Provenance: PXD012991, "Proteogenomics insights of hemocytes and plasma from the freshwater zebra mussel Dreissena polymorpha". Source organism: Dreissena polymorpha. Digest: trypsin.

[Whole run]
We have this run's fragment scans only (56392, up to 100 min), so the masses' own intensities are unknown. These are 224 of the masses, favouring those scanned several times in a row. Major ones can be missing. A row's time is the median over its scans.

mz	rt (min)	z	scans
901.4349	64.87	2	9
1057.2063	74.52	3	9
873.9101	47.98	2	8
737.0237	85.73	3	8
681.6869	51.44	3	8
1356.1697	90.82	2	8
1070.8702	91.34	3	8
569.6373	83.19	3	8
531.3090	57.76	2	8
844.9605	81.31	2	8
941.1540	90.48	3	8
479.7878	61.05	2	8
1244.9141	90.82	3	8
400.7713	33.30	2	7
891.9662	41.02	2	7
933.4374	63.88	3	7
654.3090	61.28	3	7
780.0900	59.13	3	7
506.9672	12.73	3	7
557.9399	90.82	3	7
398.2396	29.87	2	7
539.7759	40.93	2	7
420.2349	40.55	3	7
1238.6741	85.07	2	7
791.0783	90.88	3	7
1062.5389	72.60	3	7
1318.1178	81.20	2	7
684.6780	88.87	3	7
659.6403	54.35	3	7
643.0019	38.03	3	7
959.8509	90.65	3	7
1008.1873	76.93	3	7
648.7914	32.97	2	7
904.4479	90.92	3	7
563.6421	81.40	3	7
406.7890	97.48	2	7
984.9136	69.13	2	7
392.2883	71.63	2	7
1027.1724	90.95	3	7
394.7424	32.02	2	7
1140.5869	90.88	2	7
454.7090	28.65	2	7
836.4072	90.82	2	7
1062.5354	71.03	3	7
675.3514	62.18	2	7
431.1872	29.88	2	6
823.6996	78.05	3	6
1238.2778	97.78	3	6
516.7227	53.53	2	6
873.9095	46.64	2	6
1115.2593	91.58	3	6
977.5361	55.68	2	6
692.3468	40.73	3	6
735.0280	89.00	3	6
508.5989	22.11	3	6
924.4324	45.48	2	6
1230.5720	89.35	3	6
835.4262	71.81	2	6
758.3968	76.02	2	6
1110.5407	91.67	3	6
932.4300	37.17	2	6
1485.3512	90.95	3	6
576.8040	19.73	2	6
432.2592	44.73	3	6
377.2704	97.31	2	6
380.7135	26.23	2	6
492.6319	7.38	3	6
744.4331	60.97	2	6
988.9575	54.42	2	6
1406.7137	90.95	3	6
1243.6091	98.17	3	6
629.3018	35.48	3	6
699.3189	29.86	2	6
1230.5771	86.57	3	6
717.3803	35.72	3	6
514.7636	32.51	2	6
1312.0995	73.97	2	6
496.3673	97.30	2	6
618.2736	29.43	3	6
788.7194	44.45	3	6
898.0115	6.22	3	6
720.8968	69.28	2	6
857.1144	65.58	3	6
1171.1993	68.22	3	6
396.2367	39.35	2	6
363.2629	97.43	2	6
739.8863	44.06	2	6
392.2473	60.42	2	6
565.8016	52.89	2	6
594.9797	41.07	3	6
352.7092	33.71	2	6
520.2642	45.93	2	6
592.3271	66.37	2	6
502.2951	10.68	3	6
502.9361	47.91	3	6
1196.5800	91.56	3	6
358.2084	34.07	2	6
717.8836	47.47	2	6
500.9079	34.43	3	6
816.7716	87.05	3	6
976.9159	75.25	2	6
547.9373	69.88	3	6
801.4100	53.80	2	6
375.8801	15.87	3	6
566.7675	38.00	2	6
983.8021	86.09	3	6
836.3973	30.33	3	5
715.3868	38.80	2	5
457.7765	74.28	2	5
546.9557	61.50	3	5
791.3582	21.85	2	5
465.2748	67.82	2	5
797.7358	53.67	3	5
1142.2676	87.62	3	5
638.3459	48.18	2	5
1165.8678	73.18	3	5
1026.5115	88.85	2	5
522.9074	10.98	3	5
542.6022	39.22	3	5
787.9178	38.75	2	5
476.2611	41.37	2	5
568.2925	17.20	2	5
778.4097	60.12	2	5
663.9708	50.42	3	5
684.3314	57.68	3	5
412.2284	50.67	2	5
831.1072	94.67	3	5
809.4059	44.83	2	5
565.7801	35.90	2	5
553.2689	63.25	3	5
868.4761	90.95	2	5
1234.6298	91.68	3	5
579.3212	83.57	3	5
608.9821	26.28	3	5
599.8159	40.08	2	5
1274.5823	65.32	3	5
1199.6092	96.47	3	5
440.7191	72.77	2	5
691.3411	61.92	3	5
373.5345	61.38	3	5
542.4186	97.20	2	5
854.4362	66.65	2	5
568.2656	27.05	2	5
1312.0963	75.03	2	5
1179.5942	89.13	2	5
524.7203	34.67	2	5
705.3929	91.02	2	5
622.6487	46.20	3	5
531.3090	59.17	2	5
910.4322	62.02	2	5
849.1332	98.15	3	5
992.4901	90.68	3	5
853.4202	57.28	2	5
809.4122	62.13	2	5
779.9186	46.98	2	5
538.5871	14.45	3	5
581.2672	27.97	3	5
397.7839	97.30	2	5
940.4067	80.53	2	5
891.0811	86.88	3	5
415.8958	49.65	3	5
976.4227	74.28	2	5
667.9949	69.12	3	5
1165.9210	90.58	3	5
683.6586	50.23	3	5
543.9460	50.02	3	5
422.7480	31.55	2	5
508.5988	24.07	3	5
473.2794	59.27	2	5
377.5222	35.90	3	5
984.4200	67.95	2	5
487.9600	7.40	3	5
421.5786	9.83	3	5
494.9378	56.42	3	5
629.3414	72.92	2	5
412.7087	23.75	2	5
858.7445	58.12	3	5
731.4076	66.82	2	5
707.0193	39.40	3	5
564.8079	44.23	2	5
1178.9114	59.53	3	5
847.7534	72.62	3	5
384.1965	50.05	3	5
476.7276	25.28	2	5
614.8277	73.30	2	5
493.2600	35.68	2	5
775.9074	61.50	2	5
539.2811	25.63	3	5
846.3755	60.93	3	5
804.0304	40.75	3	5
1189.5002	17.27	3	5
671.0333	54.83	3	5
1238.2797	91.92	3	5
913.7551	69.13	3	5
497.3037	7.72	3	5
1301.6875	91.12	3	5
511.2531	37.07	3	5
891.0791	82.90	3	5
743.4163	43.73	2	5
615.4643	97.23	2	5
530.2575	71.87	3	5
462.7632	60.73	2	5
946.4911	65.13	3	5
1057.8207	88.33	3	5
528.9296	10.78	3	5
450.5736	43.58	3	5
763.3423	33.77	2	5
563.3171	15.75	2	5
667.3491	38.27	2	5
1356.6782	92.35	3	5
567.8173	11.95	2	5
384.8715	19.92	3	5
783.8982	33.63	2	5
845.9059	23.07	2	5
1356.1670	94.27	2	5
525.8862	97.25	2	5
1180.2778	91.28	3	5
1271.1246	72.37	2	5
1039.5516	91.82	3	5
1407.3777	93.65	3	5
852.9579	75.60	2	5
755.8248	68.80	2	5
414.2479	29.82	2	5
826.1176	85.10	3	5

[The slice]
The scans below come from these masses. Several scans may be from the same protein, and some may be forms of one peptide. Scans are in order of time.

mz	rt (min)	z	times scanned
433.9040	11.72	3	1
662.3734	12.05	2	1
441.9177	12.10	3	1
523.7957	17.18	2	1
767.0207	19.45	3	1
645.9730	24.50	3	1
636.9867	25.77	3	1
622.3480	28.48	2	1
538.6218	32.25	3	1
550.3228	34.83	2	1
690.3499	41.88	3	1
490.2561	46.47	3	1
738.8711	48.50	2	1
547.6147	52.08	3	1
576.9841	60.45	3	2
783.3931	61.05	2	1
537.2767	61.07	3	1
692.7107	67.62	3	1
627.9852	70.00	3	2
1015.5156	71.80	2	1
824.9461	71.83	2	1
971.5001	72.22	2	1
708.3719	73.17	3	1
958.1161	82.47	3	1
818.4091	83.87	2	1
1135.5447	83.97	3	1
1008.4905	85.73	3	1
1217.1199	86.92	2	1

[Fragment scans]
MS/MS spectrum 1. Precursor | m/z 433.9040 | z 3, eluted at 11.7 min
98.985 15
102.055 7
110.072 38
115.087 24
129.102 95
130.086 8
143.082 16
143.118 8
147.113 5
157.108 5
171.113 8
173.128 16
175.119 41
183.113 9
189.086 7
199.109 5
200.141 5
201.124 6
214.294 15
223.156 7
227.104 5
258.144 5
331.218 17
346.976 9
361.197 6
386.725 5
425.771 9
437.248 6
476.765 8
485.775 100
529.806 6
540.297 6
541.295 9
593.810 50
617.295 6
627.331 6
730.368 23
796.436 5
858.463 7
Match: ISEPTKSPERR (prob. 95%)
What each peak is: y1 = 175.119 | y2 = 331.218 | y6^2 = 386.725 | y7^2 = 437.248 | y8^2 = 485.775 | y10^2 = 593.810 | b2 = 201.124 | y1-H2O = 157.108 | y8-H2O^2 = 476.765 | y9-H2O^2 = 541.295 | b2-H2O = 183.113 | a2 = 173.128 | int PT-CO = 171.113 | int PT = 199.109 | int EP = 227.104 | E immonium = 102.055

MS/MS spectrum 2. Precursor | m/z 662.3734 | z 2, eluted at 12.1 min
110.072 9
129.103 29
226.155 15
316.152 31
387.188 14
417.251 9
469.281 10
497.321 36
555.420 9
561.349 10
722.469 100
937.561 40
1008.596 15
Match: SDIASQPKPKPR (prob. 90%)
What each peak is: y4 = 497.321 | y6 = 722.469 | y8 = 937.561 | y8^2 = 469.281 | y9 = 1008.596 | y10^2 = 561.349 | b3 = 316.152 | b4 = 387.188 | y7-NH3^2 = 417.251 | int PK = 226.155

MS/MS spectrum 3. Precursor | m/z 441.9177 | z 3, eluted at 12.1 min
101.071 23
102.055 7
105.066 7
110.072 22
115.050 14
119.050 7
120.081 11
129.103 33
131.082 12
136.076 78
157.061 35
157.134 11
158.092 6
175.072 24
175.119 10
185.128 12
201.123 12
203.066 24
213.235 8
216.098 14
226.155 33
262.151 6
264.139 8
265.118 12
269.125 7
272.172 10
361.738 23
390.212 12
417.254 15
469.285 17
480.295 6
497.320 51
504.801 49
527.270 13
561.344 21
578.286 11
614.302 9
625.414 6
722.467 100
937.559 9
Same neutral mass as scan 2, in a different charge state and at about the same time. Shared peaks include scan 2's y4, y6, y8, y8^2 and y10^2.
Match: SDIASQPKPKPR (prob. 99%)
What each peak is: y1 = 175.119 | y2 = 272.172 | y4 = 497.320 | y5 = 625.414 | y6 = 722.467 | y6^2 = 361.738 | y8 = 937.559 | y8^2 = 469.285 | y9^2 = 504.801 | y10^2 = 561.344 | b2 = 203.066 | y1-NH3 = 158.092 | y4-NH3 = 480.295 | y7-NH3^2 = 417.254 | a2 = 175.072 | int IA-CO = 157.134 | int IA = 185.128 | int SQ = 216.098 | int PK = 226.155 | Q immonium = 101.071

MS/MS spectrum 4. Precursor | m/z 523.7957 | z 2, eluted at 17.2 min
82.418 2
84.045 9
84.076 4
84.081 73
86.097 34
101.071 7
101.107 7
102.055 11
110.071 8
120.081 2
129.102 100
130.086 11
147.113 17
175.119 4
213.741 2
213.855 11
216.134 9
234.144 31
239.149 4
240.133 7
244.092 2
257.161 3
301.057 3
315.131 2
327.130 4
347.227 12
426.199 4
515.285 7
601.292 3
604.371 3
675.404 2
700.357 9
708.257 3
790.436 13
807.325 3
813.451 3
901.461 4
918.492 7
Match: KQDAASVISK (prob. 99%)
What each peak is: y1 = 147.113 | y2 = 234.144 | y3 = 347.227 | y6 = 604.371 | y7 = 675.404 | y8 = 790.436 | y9 = 918.492 | b2 = 257.161 | b6 = 601.292 | b7 = 700.357 | b8 = 813.451 | y1-H2O = 129.102 | y1-NH3 = 130.086 | y2-H2O = 216.134 | y9-NH3 = 901.461 | b2-H2O = 239.149 | b2-NH3 = 240.133 | b4-NH3 = 426.199 | a1 = 101.107 | parent-NH3^2 = 515.285 | int QD = 244.092 | int QDA = 315.131 | Q-NH3 immonium = 84.045 | K-NH3 immonium = 84.081 | L/I immonium = 86.097 | Q immonium = 101.071

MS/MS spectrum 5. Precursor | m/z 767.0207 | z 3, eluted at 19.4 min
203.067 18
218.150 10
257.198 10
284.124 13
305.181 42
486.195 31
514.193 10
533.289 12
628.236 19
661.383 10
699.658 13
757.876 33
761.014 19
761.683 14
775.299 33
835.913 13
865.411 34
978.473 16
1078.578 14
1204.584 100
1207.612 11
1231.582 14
Match: SDSSHNFSAGTESSDKKLDSAK picked at isotope +1 (prob. 90%)
What each peak is: y2 = 218.150 | y3 = 305.181 | y5 = 533.289 | y6 = 661.383 | y10 = 1078.578 | y11 = 1207.612 | y16^2 = 835.913 | b2 = 203.067 | b5 = 514.193 | b6 = 628.236 | b7 = 775.299 | a5 = 486.195 | parent-NH3^3 = 761.014 | int KK = 257.198

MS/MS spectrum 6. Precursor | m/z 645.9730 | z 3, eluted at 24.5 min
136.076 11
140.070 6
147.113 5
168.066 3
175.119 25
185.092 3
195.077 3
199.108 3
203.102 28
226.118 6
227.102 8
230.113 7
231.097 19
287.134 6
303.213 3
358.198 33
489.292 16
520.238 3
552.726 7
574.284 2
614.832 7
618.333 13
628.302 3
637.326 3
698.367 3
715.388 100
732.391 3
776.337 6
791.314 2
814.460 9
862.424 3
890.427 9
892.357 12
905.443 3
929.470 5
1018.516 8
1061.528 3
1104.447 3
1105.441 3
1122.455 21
Match: TETNKSDSGSDVPEWKR (prob. 99%)
What each peak is: y1 = 175.119 | y2 = 303.213 | y3 = 489.292 | y4 = 618.333 | y5 = 715.388 | y5^2 = 358.198 | y6 = 814.460 | b2 = 231.097 | b5 = 574.284 | b7 = 776.337 | b11 = 1122.455 | y5-NH3 = 698.367 | b11-H2O = 1104.447 | b11-H2O^2 = 552.726 | a2 = 203.102 | int PE-CO = 199.108 | int PE = 227.102 | b11-H2O isotope = 1105.441

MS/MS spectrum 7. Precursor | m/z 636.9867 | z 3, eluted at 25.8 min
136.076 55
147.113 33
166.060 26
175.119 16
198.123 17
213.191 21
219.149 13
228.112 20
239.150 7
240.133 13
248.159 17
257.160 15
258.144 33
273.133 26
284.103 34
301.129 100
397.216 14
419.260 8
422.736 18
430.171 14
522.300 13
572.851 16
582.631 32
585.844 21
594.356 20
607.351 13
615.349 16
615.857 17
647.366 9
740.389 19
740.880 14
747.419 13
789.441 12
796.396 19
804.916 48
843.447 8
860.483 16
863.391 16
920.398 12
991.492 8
Match: YHEADREYVKETLQK (prob. 90%)
What each peak is: y1 = 147.113 | y10^2 = 647.366 | y12^2 = 740.389 | y13^2 = 804.916 | y14^3 = 582.631 | b2 = 301.129 | b3 = 430.171 | y2-H2O = 257.160 | y2-NH3 = 258.144 | y13-NH3^2 = 796.396 | a2 = 273.133 | Y immonium = 136.076

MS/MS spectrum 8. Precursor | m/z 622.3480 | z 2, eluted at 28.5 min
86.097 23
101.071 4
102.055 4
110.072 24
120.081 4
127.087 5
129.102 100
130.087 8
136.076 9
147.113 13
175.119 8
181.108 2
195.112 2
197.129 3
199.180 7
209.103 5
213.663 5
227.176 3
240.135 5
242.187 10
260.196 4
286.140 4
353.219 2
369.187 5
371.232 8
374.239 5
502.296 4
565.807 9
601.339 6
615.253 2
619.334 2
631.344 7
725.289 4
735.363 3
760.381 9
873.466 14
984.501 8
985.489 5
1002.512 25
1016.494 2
Match: LKELEEQNLK (prob. 99%)
What each peak is: y1 = 147.113 | y2 = 260.196 | y3 = 374.239 | y4 = 502.296 | y5 = 631.344 | y6 = 760.381 | y7 = 873.466 | y8 = 1002.512 | y9^2 = 565.807 | b2 = 242.187 | b3 = 371.232 | b8 = 984.501 | y1-H2O = 129.102 | y1-NH3 = 130.087 | y8-NH3 = 985.489 | b3-H2O = 353.219 | L/I immonium = 86.097 | Q immonium = 101.071 | E immonium = 102.055

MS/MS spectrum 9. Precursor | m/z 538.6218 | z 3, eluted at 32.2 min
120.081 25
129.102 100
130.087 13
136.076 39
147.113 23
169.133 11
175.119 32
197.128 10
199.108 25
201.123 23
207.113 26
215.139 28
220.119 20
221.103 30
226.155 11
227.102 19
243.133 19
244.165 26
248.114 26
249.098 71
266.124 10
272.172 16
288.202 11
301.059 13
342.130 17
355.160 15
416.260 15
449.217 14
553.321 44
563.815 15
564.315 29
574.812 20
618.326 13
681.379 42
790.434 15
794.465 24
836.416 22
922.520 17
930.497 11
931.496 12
Match: QHISPEQIQHQLR (prob. 99%)
What each peak is: y1 = 175.119 | y2 = 288.202 | y3 = 416.260 | y4 = 553.321 | y5 = 681.379 | y6 = 794.465 | y7 = 922.520 | y9^2 = 574.812 | y10^2 = 618.326 | b2 = 266.124 | b2-H2O = 248.114 | b2-NH3 = 249.098 | b4-NH3 = 449.217 | int PEQ = 355.160

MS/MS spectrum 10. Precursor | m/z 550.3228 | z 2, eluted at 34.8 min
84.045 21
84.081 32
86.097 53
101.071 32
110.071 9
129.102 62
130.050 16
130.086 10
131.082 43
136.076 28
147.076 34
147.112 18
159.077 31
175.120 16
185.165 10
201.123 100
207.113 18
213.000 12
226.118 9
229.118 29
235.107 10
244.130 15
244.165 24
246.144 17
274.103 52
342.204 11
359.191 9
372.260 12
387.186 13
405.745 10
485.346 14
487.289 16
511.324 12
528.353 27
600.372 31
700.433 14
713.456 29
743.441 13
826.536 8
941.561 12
Match: SADLLIDKPK (prob. 99%)
What each peak is: y1 = 147.112 | y2 = 244.165 | y3 = 372.260 | y4 = 487.289 | y5 = 600.372 | y6 = 713.456 | y7 = 826.536 | y8 = 941.561 | b2 = 159.077 | b3 = 274.103 | b4 = 387.186 | y1-H2O = 129.102 | y1-NH3 = 130.086 | a2 = 131.082 | a4 = 359.191 | int DLL = 342.204 | K-NH3 immonium = 84.081 | L/I immonium = 86.097

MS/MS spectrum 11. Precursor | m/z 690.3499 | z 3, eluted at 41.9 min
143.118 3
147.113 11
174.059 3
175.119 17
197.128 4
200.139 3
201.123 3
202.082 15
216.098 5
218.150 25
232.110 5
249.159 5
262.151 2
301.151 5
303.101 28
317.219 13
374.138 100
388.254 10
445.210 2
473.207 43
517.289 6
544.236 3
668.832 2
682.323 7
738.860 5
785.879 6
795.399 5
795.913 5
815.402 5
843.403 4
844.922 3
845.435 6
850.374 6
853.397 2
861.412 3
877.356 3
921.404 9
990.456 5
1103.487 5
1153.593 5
Match: unidentified

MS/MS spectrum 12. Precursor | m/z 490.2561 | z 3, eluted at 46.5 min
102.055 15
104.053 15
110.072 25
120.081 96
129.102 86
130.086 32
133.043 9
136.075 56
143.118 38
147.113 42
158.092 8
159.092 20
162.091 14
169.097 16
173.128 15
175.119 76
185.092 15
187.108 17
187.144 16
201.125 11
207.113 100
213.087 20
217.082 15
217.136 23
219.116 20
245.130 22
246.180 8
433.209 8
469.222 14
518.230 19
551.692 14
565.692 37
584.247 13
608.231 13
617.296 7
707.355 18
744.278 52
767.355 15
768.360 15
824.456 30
Match: VDSETLSKFESVK (prob. 90%)
What each peak is: y1 = 147.113 | y2 = 246.180 | y7 = 824.456 | y1-H2O = 129.102 | y1-NH3 = 130.086 | a2 = 187.108 | E immonium = 102.055 | F immonium = 120.081

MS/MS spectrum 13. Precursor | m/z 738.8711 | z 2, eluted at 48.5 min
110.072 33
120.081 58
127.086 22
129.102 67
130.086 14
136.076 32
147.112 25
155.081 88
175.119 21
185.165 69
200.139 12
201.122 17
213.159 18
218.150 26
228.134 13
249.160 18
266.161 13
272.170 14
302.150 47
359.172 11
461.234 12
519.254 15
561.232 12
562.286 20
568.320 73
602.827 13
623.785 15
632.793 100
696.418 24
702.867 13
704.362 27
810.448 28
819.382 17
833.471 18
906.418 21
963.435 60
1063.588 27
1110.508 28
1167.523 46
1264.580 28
Match: VLPGFGSDAATNEAK (prob. 99%)
What each peak is: y1 = 147.112 | y2 = 218.150 | y4 = 461.234 | y5 = 562.286 | y7 = 704.362 | y8 = 819.382 | y9 = 906.418 | y10 = 963.435 | y11 = 1110.508 | y12 = 1167.523 | y13 = 1264.580 | y13^2 = 632.793 | b2 = 213.159 | y1-H2O = 129.102 | y1-NH3 = 130.086 | y2-H2O = 200.139 | y2-NH3 = 201.122 | y13-H2O^2 = 623.785 | a2 = 185.165 | int PG-CO = 127.086 | int PG = 155.081 | int PGF = 302.150 | int PGFG = 359.172 | int PGFGSD = 561.232 | F immonium = 120.081

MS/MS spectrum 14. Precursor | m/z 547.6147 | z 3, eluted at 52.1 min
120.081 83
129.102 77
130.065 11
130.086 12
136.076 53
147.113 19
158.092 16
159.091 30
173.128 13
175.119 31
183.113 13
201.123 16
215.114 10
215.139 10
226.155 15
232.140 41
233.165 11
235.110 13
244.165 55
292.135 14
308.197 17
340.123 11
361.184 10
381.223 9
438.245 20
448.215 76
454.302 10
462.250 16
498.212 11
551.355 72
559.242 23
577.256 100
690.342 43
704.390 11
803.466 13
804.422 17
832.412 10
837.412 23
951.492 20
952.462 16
Match: KGFKDIDFLESEGR (prob. 99%)
What each peak is: y1 = 175.119 | y2 = 232.140 | y3 = 361.184 | y4 = 448.215 | y5 = 577.256 | y6 = 690.342 | y7 = 837.412 | b7 = 804.422 | b8 = 951.492 | y1-NH3 = 158.092 | y2-NH3 = 215.114 | y5-H2O = 559.242 | F immonium = 120.081

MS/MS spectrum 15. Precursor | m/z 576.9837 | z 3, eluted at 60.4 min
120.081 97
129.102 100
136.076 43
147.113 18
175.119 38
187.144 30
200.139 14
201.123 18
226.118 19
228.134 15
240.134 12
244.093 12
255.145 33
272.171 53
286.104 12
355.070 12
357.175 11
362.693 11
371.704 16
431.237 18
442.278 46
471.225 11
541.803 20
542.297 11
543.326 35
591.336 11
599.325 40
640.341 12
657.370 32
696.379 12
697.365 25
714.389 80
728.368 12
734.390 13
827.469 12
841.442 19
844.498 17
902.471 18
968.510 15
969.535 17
Match: LKDLNFGNLGNTGIPR (prob. 90%)
What each peak is: y1 = 175.119 | y2 = 272.171 | y4 = 442.278 | y5 = 543.326 | y6 = 657.370 | y7 = 714.389 | y8 = 827.469 | b8 = 902.471 | y2-NH3 = 255.145 | y6-NH3 = 640.341 | y7-H2O = 696.379 | y7-NH3 = 697.365 | int LN-CO = 200.139 | int LN = 228.134 | F immonium = 120.081

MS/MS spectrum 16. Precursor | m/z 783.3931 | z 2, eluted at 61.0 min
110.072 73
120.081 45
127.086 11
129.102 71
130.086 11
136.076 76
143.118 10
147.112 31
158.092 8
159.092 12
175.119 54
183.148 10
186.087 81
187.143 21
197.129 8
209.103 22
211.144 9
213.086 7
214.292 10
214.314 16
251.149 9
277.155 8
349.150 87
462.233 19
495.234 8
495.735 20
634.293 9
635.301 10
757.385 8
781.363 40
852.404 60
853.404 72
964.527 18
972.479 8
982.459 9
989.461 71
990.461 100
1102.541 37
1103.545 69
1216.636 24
Match: not identified

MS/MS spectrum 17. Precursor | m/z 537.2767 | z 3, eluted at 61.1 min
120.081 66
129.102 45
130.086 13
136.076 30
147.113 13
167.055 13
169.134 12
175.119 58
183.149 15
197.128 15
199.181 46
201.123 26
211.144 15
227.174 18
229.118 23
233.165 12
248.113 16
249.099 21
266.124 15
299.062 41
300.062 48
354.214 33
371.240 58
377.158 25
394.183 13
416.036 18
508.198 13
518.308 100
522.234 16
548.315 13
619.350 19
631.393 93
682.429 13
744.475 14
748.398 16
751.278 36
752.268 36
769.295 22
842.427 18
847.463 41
Match: QHQMEDPLIFPVR (prob. 99%)
What each peak is: y1 = 175.119 | y3 = 371.240 | y4 = 518.308 | y5 = 631.393 | y6 = 744.475 | b2 = 266.124 | b3 = 394.183 | b6 = 769.295 | y3-NH3 = 354.214 | b2-H2O = 248.113 | b2-NH3 = 249.099 | b3-NH3 = 377.158 | b4-NH3 = 508.198 | b6-H2O = 751.278 | b6-NH3 = 752.268 | int PV-CO = 169.134 | int PL-CO = 183.149 | int PV = 197.128 | int LI-CO = 199.181 | int PL = 211.144 | int LI = 227.174 | F immonium = 120.081

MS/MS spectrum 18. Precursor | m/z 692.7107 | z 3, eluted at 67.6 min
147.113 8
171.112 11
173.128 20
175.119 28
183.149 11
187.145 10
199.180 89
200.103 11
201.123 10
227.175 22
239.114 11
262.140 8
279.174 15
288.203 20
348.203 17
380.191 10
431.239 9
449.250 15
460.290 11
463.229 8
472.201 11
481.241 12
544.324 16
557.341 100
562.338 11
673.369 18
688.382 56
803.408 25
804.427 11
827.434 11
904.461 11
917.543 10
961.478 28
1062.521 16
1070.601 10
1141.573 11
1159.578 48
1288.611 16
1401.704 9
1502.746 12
Match: LIPLHTLEPTGTDMPTALR (prob. 99%)
What each peak is: y1 = 175.119 | y2 = 288.203 | y4 = 460.290 | y5 = 557.341 | y5^2 = 279.174 | y6 = 688.382 | y7 = 803.408 | y8 = 904.461 | y9 = 961.478 | y9^2 = 481.241 | y10 = 1062.521 | y11 = 1159.578 | y12 = 1288.611 | y13 = 1401.704 | y14 = 1502.746 | b2 = 227.175 | b8 = 917.543 | y11-H2O = 1141.573 | a2 = 199.180 | int HT = 239.114 | int PLH = 348.203 | int PLHT = 449.250 | int PTGTD = 472.201 | int PLHTL = 562.338

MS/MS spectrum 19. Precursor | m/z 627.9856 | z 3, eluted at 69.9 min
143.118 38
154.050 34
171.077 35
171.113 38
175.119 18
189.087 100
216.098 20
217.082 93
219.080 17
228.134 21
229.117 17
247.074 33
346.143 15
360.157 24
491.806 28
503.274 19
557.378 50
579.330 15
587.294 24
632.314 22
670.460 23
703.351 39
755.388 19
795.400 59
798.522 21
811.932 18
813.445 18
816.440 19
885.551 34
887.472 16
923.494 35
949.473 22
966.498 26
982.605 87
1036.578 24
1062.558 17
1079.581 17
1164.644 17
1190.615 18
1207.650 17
Match: no reliable match
A peptide near this m/z would explain some peaks: AVC[Carbamidomethyl]M[Oxidation]LSNTTAIAEAWAR (3+, m/z 627.64): b2 = 171.113 | y1 = 175.119 | y4 = 503.274 | y5 = 632.314 | y6 = 703.351 | y7 = 816.440 | y8 = 887.472

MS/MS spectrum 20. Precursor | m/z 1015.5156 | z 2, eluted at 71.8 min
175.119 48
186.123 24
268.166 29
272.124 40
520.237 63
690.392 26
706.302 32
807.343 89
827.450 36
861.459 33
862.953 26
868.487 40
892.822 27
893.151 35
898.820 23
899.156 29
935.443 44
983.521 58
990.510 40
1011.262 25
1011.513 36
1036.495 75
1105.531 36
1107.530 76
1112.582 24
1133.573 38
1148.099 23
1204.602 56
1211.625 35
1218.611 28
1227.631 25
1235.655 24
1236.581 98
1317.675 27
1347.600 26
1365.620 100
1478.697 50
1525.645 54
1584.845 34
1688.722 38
Match: ESDLPGLIAGQSNFQEPVK picked at isotope +1 (prob. 80%); or another sequence or form (prob. 20%)
What each peak is: y7 = 861.459 | y10 = 1133.573 | y11 = 1204.602 | y12 = 1317.675 | y15 = 1584.845

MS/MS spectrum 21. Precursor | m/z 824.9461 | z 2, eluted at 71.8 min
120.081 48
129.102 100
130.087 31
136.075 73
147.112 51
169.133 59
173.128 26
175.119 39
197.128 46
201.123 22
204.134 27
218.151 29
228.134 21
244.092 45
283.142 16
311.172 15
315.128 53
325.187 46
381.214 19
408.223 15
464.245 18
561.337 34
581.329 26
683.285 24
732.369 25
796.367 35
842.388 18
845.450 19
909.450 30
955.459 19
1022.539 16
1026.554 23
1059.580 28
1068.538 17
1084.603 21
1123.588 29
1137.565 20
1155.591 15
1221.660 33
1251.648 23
Match: SLPVQTLILTM[Oxidation]GC[Carbamidomethyl]AK picked at isotope +1 (prob. 99%)
What each peak is: y1 = 147.112 | y2 = 218.151 | y6 = 683.285 | y7 = 796.367 | y8 = 909.450 | y9 = 1022.539 | y10 = 1123.588 | y11 = 1251.648 | b2 = 201.123 | y1-H2O = 129.102 | y1-NH3 = 130.087 | y7-CH4SO = 732.369 | y8-CH4SO = 845.450 | a2 = 173.128 | int PVQ = 325.187

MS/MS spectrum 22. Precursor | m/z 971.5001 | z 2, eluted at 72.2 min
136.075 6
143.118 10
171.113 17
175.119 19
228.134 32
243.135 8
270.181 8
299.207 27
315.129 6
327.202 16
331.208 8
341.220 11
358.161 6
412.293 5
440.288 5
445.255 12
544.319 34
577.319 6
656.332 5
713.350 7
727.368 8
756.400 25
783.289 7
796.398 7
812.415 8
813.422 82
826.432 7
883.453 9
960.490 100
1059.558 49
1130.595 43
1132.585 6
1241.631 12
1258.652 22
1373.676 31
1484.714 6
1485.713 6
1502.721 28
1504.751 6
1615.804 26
Match: AVGVLEDQAVFGPDVNGVR (prob. 90%)
What each peak is: y1 = 175.119 | y3 = 331.208 | y4 = 445.255 | y5 = 544.319 | y7 = 756.400 | y8 = 813.422 | y9 = 960.490 | y10 = 1059.558 | y11 = 1130.595 | y12 = 1258.652 | y13 = 1373.676 | y14 = 1502.721 | y15 = 1615.804 | b2 = 171.113 | b3 = 228.134 | b4 = 327.202 | b5 = 440.288 | b8 = 812.415 | b9 = 883.453 | y8-NH3 = 796.398 | y12-NH3 = 1241.631 | y14-H2O = 1484.714 | a2 = 143.118 | a4 = 299.207 | a5 = 412.293 | int LE = 243.135 | int GVL = 270.181 | int DQA = 315.129 | int LED = 358.161 | y14-H2O isotope = 1485.713

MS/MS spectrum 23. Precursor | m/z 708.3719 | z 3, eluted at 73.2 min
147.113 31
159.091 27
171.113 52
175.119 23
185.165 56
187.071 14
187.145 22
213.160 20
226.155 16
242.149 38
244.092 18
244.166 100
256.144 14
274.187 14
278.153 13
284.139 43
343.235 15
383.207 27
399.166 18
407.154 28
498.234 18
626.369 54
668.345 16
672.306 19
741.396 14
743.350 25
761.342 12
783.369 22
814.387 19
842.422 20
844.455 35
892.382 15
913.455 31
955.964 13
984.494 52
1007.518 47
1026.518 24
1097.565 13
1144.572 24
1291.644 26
Match: GLAAYASHAAALGEVDPWVPK (prob. 99%)
What each peak is: y1 = 147.113 | y2 = 244.166 | y3 = 343.235 | y5 = 626.369 | y6 = 741.396 | y9 = 1026.518 | b2 = 171.113 | b3 = 242.149 | b9 = 842.422 | b10 = 913.455 | b11 = 984.494 | b12 = 1097.565 | y2-H2O = 226.155 | y13-NH3^2 = 668.345 | int GE = 187.071 | int PW-CO = 256.144 | int PW = 284.139 | int PWV = 383.207 | int DPW = 399.166 | int VDPW = 498.234 | W immonium = 159.091

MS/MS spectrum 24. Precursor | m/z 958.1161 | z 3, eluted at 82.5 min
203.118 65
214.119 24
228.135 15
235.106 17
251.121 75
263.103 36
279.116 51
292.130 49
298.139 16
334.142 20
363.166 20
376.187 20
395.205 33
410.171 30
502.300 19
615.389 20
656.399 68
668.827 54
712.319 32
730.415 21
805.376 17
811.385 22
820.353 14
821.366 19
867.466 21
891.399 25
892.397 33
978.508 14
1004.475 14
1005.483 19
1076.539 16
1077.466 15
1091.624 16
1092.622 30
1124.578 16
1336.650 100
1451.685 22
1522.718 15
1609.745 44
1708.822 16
Match: FMYQAFDFLVSADPDEQHDLGANLK picked at isotope +1 (prob. 90%)
What each peak is: y5 = 502.300 | y6 = 615.389 | y7 = 730.415 | y8 = 867.466 | y10 = 1124.578 | y12 = 1336.650 | y12^2 = 668.827 | y13 = 1451.685 | y14 = 1522.718 | y15 = 1609.745 | y15^2 = 805.376 | y16 = 1708.822 | b2 = 279.116 | y9-NH3 = 978.508 | a2 = 251.121 | int NL = 228.135 | int FD-CO = 235.106 | int FD = 263.103 | int YQ = 292.130 | int AFD = 334.142 | int YQA = 363.166 | int DFL = 376.187 | int FDF = 410.171

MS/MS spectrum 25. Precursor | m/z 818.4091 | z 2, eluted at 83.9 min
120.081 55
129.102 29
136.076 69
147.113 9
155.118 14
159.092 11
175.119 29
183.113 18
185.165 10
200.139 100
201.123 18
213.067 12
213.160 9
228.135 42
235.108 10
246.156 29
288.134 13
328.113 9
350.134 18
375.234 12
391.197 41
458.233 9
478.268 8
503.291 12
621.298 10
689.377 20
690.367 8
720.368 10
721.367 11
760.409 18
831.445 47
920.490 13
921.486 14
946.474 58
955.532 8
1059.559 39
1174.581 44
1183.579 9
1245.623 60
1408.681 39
Match: NLYADIDAAWQSLR (prob. 99%)
What each peak is: y1 = 175.119 | y3 = 375.234 | y4 = 503.291 | y5 = 689.377 | y6 = 760.409 | y7 = 831.445 | y8 = 946.474 | y9 = 1059.559 | y10 = 1174.581 | y11 = 1245.623 | y12 = 1408.681 | b2 = 228.135 | b3 = 391.197 | a2 = 200.139 | int SL-H2O = 183.113 | int SL = 201.123 | int YA = 235.108 | int YAD = 350.134 | Y immonium = 136.076 | W immonium = 159.092

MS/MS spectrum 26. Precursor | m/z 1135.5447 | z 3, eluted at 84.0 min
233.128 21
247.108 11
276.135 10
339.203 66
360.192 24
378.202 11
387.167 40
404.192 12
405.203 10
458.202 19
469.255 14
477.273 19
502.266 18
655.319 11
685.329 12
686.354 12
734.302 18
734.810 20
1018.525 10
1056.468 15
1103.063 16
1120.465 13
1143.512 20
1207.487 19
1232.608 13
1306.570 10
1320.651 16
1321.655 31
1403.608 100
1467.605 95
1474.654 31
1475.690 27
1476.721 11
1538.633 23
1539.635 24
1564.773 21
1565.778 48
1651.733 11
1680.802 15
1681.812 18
Match: YTIVVSATASDAAPLQYLAPYSGC[Carbamidomethyl]TM[Oxidation]GEFFR picked at isotope +2 (prob. 90%)
What each peak is: y3 = 469.255 | y5 = 655.319 | y9 = 1120.465 | y10 = 1207.487 | y12 = 1467.605 | y12^2 = 734.302 | y13 = 1538.633 | y14 = 1651.733 | b3 = 378.202 | b4 = 477.273 | y12-CH4SO = 1403.608 | b2-H2O = 247.108 | b3-H2O = 360.192 | b13-H2O = 1232.608 | int PLQ = 339.203 | int PLQY = 502.266 | y12^2 isotope = 734.810 | y13 isotope = 1539.635

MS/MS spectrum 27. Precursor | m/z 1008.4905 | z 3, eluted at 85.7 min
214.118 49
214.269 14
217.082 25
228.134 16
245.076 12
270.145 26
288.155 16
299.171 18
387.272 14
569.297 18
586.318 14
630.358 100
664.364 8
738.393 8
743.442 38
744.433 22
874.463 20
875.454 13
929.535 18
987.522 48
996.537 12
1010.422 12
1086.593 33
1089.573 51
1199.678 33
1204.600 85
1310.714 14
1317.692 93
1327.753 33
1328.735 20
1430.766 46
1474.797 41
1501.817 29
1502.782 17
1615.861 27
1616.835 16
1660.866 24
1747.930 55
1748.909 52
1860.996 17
Match: NVSEEDDELMISWFQLVNEKNDLVR picked at isotope +1 (prob. 99%)
What each peak is: y3 = 387.272 | y6 = 744.433 | y8 = 987.522 | y9 = 1086.593 | y10 = 1199.678 | y11 = 1327.753 | y11^2 = 664.364 | y12 = 1474.797 | y13 = 1660.866 | y14 = 1747.930 | y14^2 = 874.463 | y15 = 1860.996 | y16^2 = 996.537 | b2 = 214.118 | y11-NH3 = 1310.714

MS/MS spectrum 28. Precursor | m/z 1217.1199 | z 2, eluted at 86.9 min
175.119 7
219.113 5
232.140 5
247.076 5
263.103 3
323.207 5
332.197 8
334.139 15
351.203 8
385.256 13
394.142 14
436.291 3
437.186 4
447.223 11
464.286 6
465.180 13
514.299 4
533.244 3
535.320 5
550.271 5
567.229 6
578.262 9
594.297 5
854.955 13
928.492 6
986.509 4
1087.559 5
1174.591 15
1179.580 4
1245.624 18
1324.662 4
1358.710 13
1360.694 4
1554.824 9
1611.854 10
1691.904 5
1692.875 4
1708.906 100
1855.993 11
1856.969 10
Match: MDFALFPGPVLASTNC[Carbamidomethyl]VVEPLR (prob. 99%)
What each peak is: y1 = 175.119 | y3 = 385.256 | y4 = 514.299 | y8 = 986.509 | y9 = 1087.559 | y10 = 1174.591 | y11 = 1245.624 | y12 = 1358.710 | y14 = 1554.824 | y15 = 1611.854 | y16 = 1708.906 | y16^2 = 854.955 | y17^2 = 928.492 | b2 = 247.076 | b3 = 394.142 | b4 = 465.180 | b5 = 578.262 | a4 = 437.186 | a5 = 550.271 | int FA = 219.113 | int DF = 263.103 | int FAL = 332.197 | int DFA = 334.139 | int PGPV = 351.203 | int DFAL = 447.223 | int PGPVL = 464.286

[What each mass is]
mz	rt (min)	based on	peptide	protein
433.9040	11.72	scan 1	ISEPTKSPERR	MICAL-like protein 2 (A0A9D4MA04)
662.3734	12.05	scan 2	SDIASQPKPKPR	MICAL-like protein 2 (A0A9D4MA04)
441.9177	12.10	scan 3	SDIASQPKPKPR	MICAL-like protein 2 (A0A9D4MA04)
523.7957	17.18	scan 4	KQDAASVISK	a variant or close relative of MICAL-like protein 2 (A0A9D4MA04)
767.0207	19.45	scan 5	SDSSHNFSAGTESSDKKLDSAK picked at isotope +1	MICAL-like protein 2 (A0A9D4MA04)
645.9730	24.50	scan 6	TETNKSDSGSDVPEWKR	MICAL-like protein 2 (A0A9D4MA04)
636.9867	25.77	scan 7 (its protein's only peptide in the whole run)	YHEADREYVKETLQK	Uncharacterized protein (A0A9D4L8B6) (rests on one peptide)
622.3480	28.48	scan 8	LKELEEQNLK	MICAL-like protein 2 (A0A9D4MA04)
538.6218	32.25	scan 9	QHISPEQIQHQLR	MICAL-like protein 2 (A0A9D4MA04)
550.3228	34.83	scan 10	SADLLIDKPK	MICAL-like protein 2 (A0A9D4MA04)
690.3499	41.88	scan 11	unknown	-
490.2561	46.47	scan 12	VDSETLSKFESVK	3'(2'),5'-bisphosphate nucleotidase 1 (A0A9D4L9D6)
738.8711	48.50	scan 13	VLPGFGSDAATNEAK	MICAL-like protein 2 (A0A9D4MA04)
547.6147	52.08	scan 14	KGFKDIDFLESEGR	Hydroxylamine reductase (A0A9D4S3U6)
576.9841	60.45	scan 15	LKDLNFGNLGNTGIPR	Hydroxylamine reductase (A0A9D4S3U6)
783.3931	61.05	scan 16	unknown	-
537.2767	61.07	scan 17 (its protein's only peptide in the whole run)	QHQMEDPLIFPVR	G protein gamma domain-containing protein (A0A9D4M0K5) (rests on one peptide)
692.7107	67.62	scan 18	LIPLHTLEPTGTDMPTALR	Uncharacterized protein (A0A9D4M7J5)
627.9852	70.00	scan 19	unknown	-
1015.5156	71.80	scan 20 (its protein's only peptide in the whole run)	ESDLPGLIAGQSNFQEPVK picked at isotope +1 (uncertain)	Uncharacterized protein (A0A9D4CJF2), if the peptide is right (rests on one peptide)
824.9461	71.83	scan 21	SLPVQTLILTM[Oxidation]GC[Carbamidomethyl]AK picked at isotope +1	Hydroxylamine reductase (A0A9D4S3U6)
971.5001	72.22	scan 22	AVGVLEDQAVFGPDVNGVR	Hydroxylamine reductase (A0A9D4S3U6)
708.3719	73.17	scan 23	GLAAYASHAAALGEVDPWVPK	Hydroxylamine reductase (A0A9D4S3U6)
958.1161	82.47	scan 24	FMYQAFDFLVSADPDEQHDLGANLK picked at isotope +1	Hydroxylamine reductase (A0A9D4S3U6)
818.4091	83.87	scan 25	NLYADIDAAWQSLR	palmitoyl-protein hydrolase (A0A9D4KFG7)
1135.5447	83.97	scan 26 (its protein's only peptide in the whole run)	YTIVVSATASDAAPLQYLAPYSGC[Carbamidomethyl]TM[Oxidation]GEFFR picked at isotope +2	ATPase F1/V1/A1 complex alpha/beta subunit nucleotide-binding domain-containing protein (A0A9D4QRC8) (rests on one peptide)
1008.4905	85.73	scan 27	NVSEEDDELMISWFQLVNEKNDLVR picked at isotope +1	MICAL-like protein 2 (A0A9D4MA04)
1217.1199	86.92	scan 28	MDFALFPGPVLASTNC[Carbamidomethyl]VVEPLR	Hydroxylamine reductase (A0A9D4S3U6)

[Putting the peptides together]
- Scans 1, 2, 3, 4, 5, 6, 8, 9, 10, 13 and 27: 10 peptides of MICAL-like protein 2 (DPMN_036752, A0A9D4MA04) or of its close relatives.
- Scans 14, 15, 21, 22, 23, 24 and 28: 7 peptides of Hydroxylamine reductase (DPMN_015673, A0A9D4S3U6). These scans cover residues 196-228, 237-282, 382-403, 507-521 and 524-539 of its 642 residues.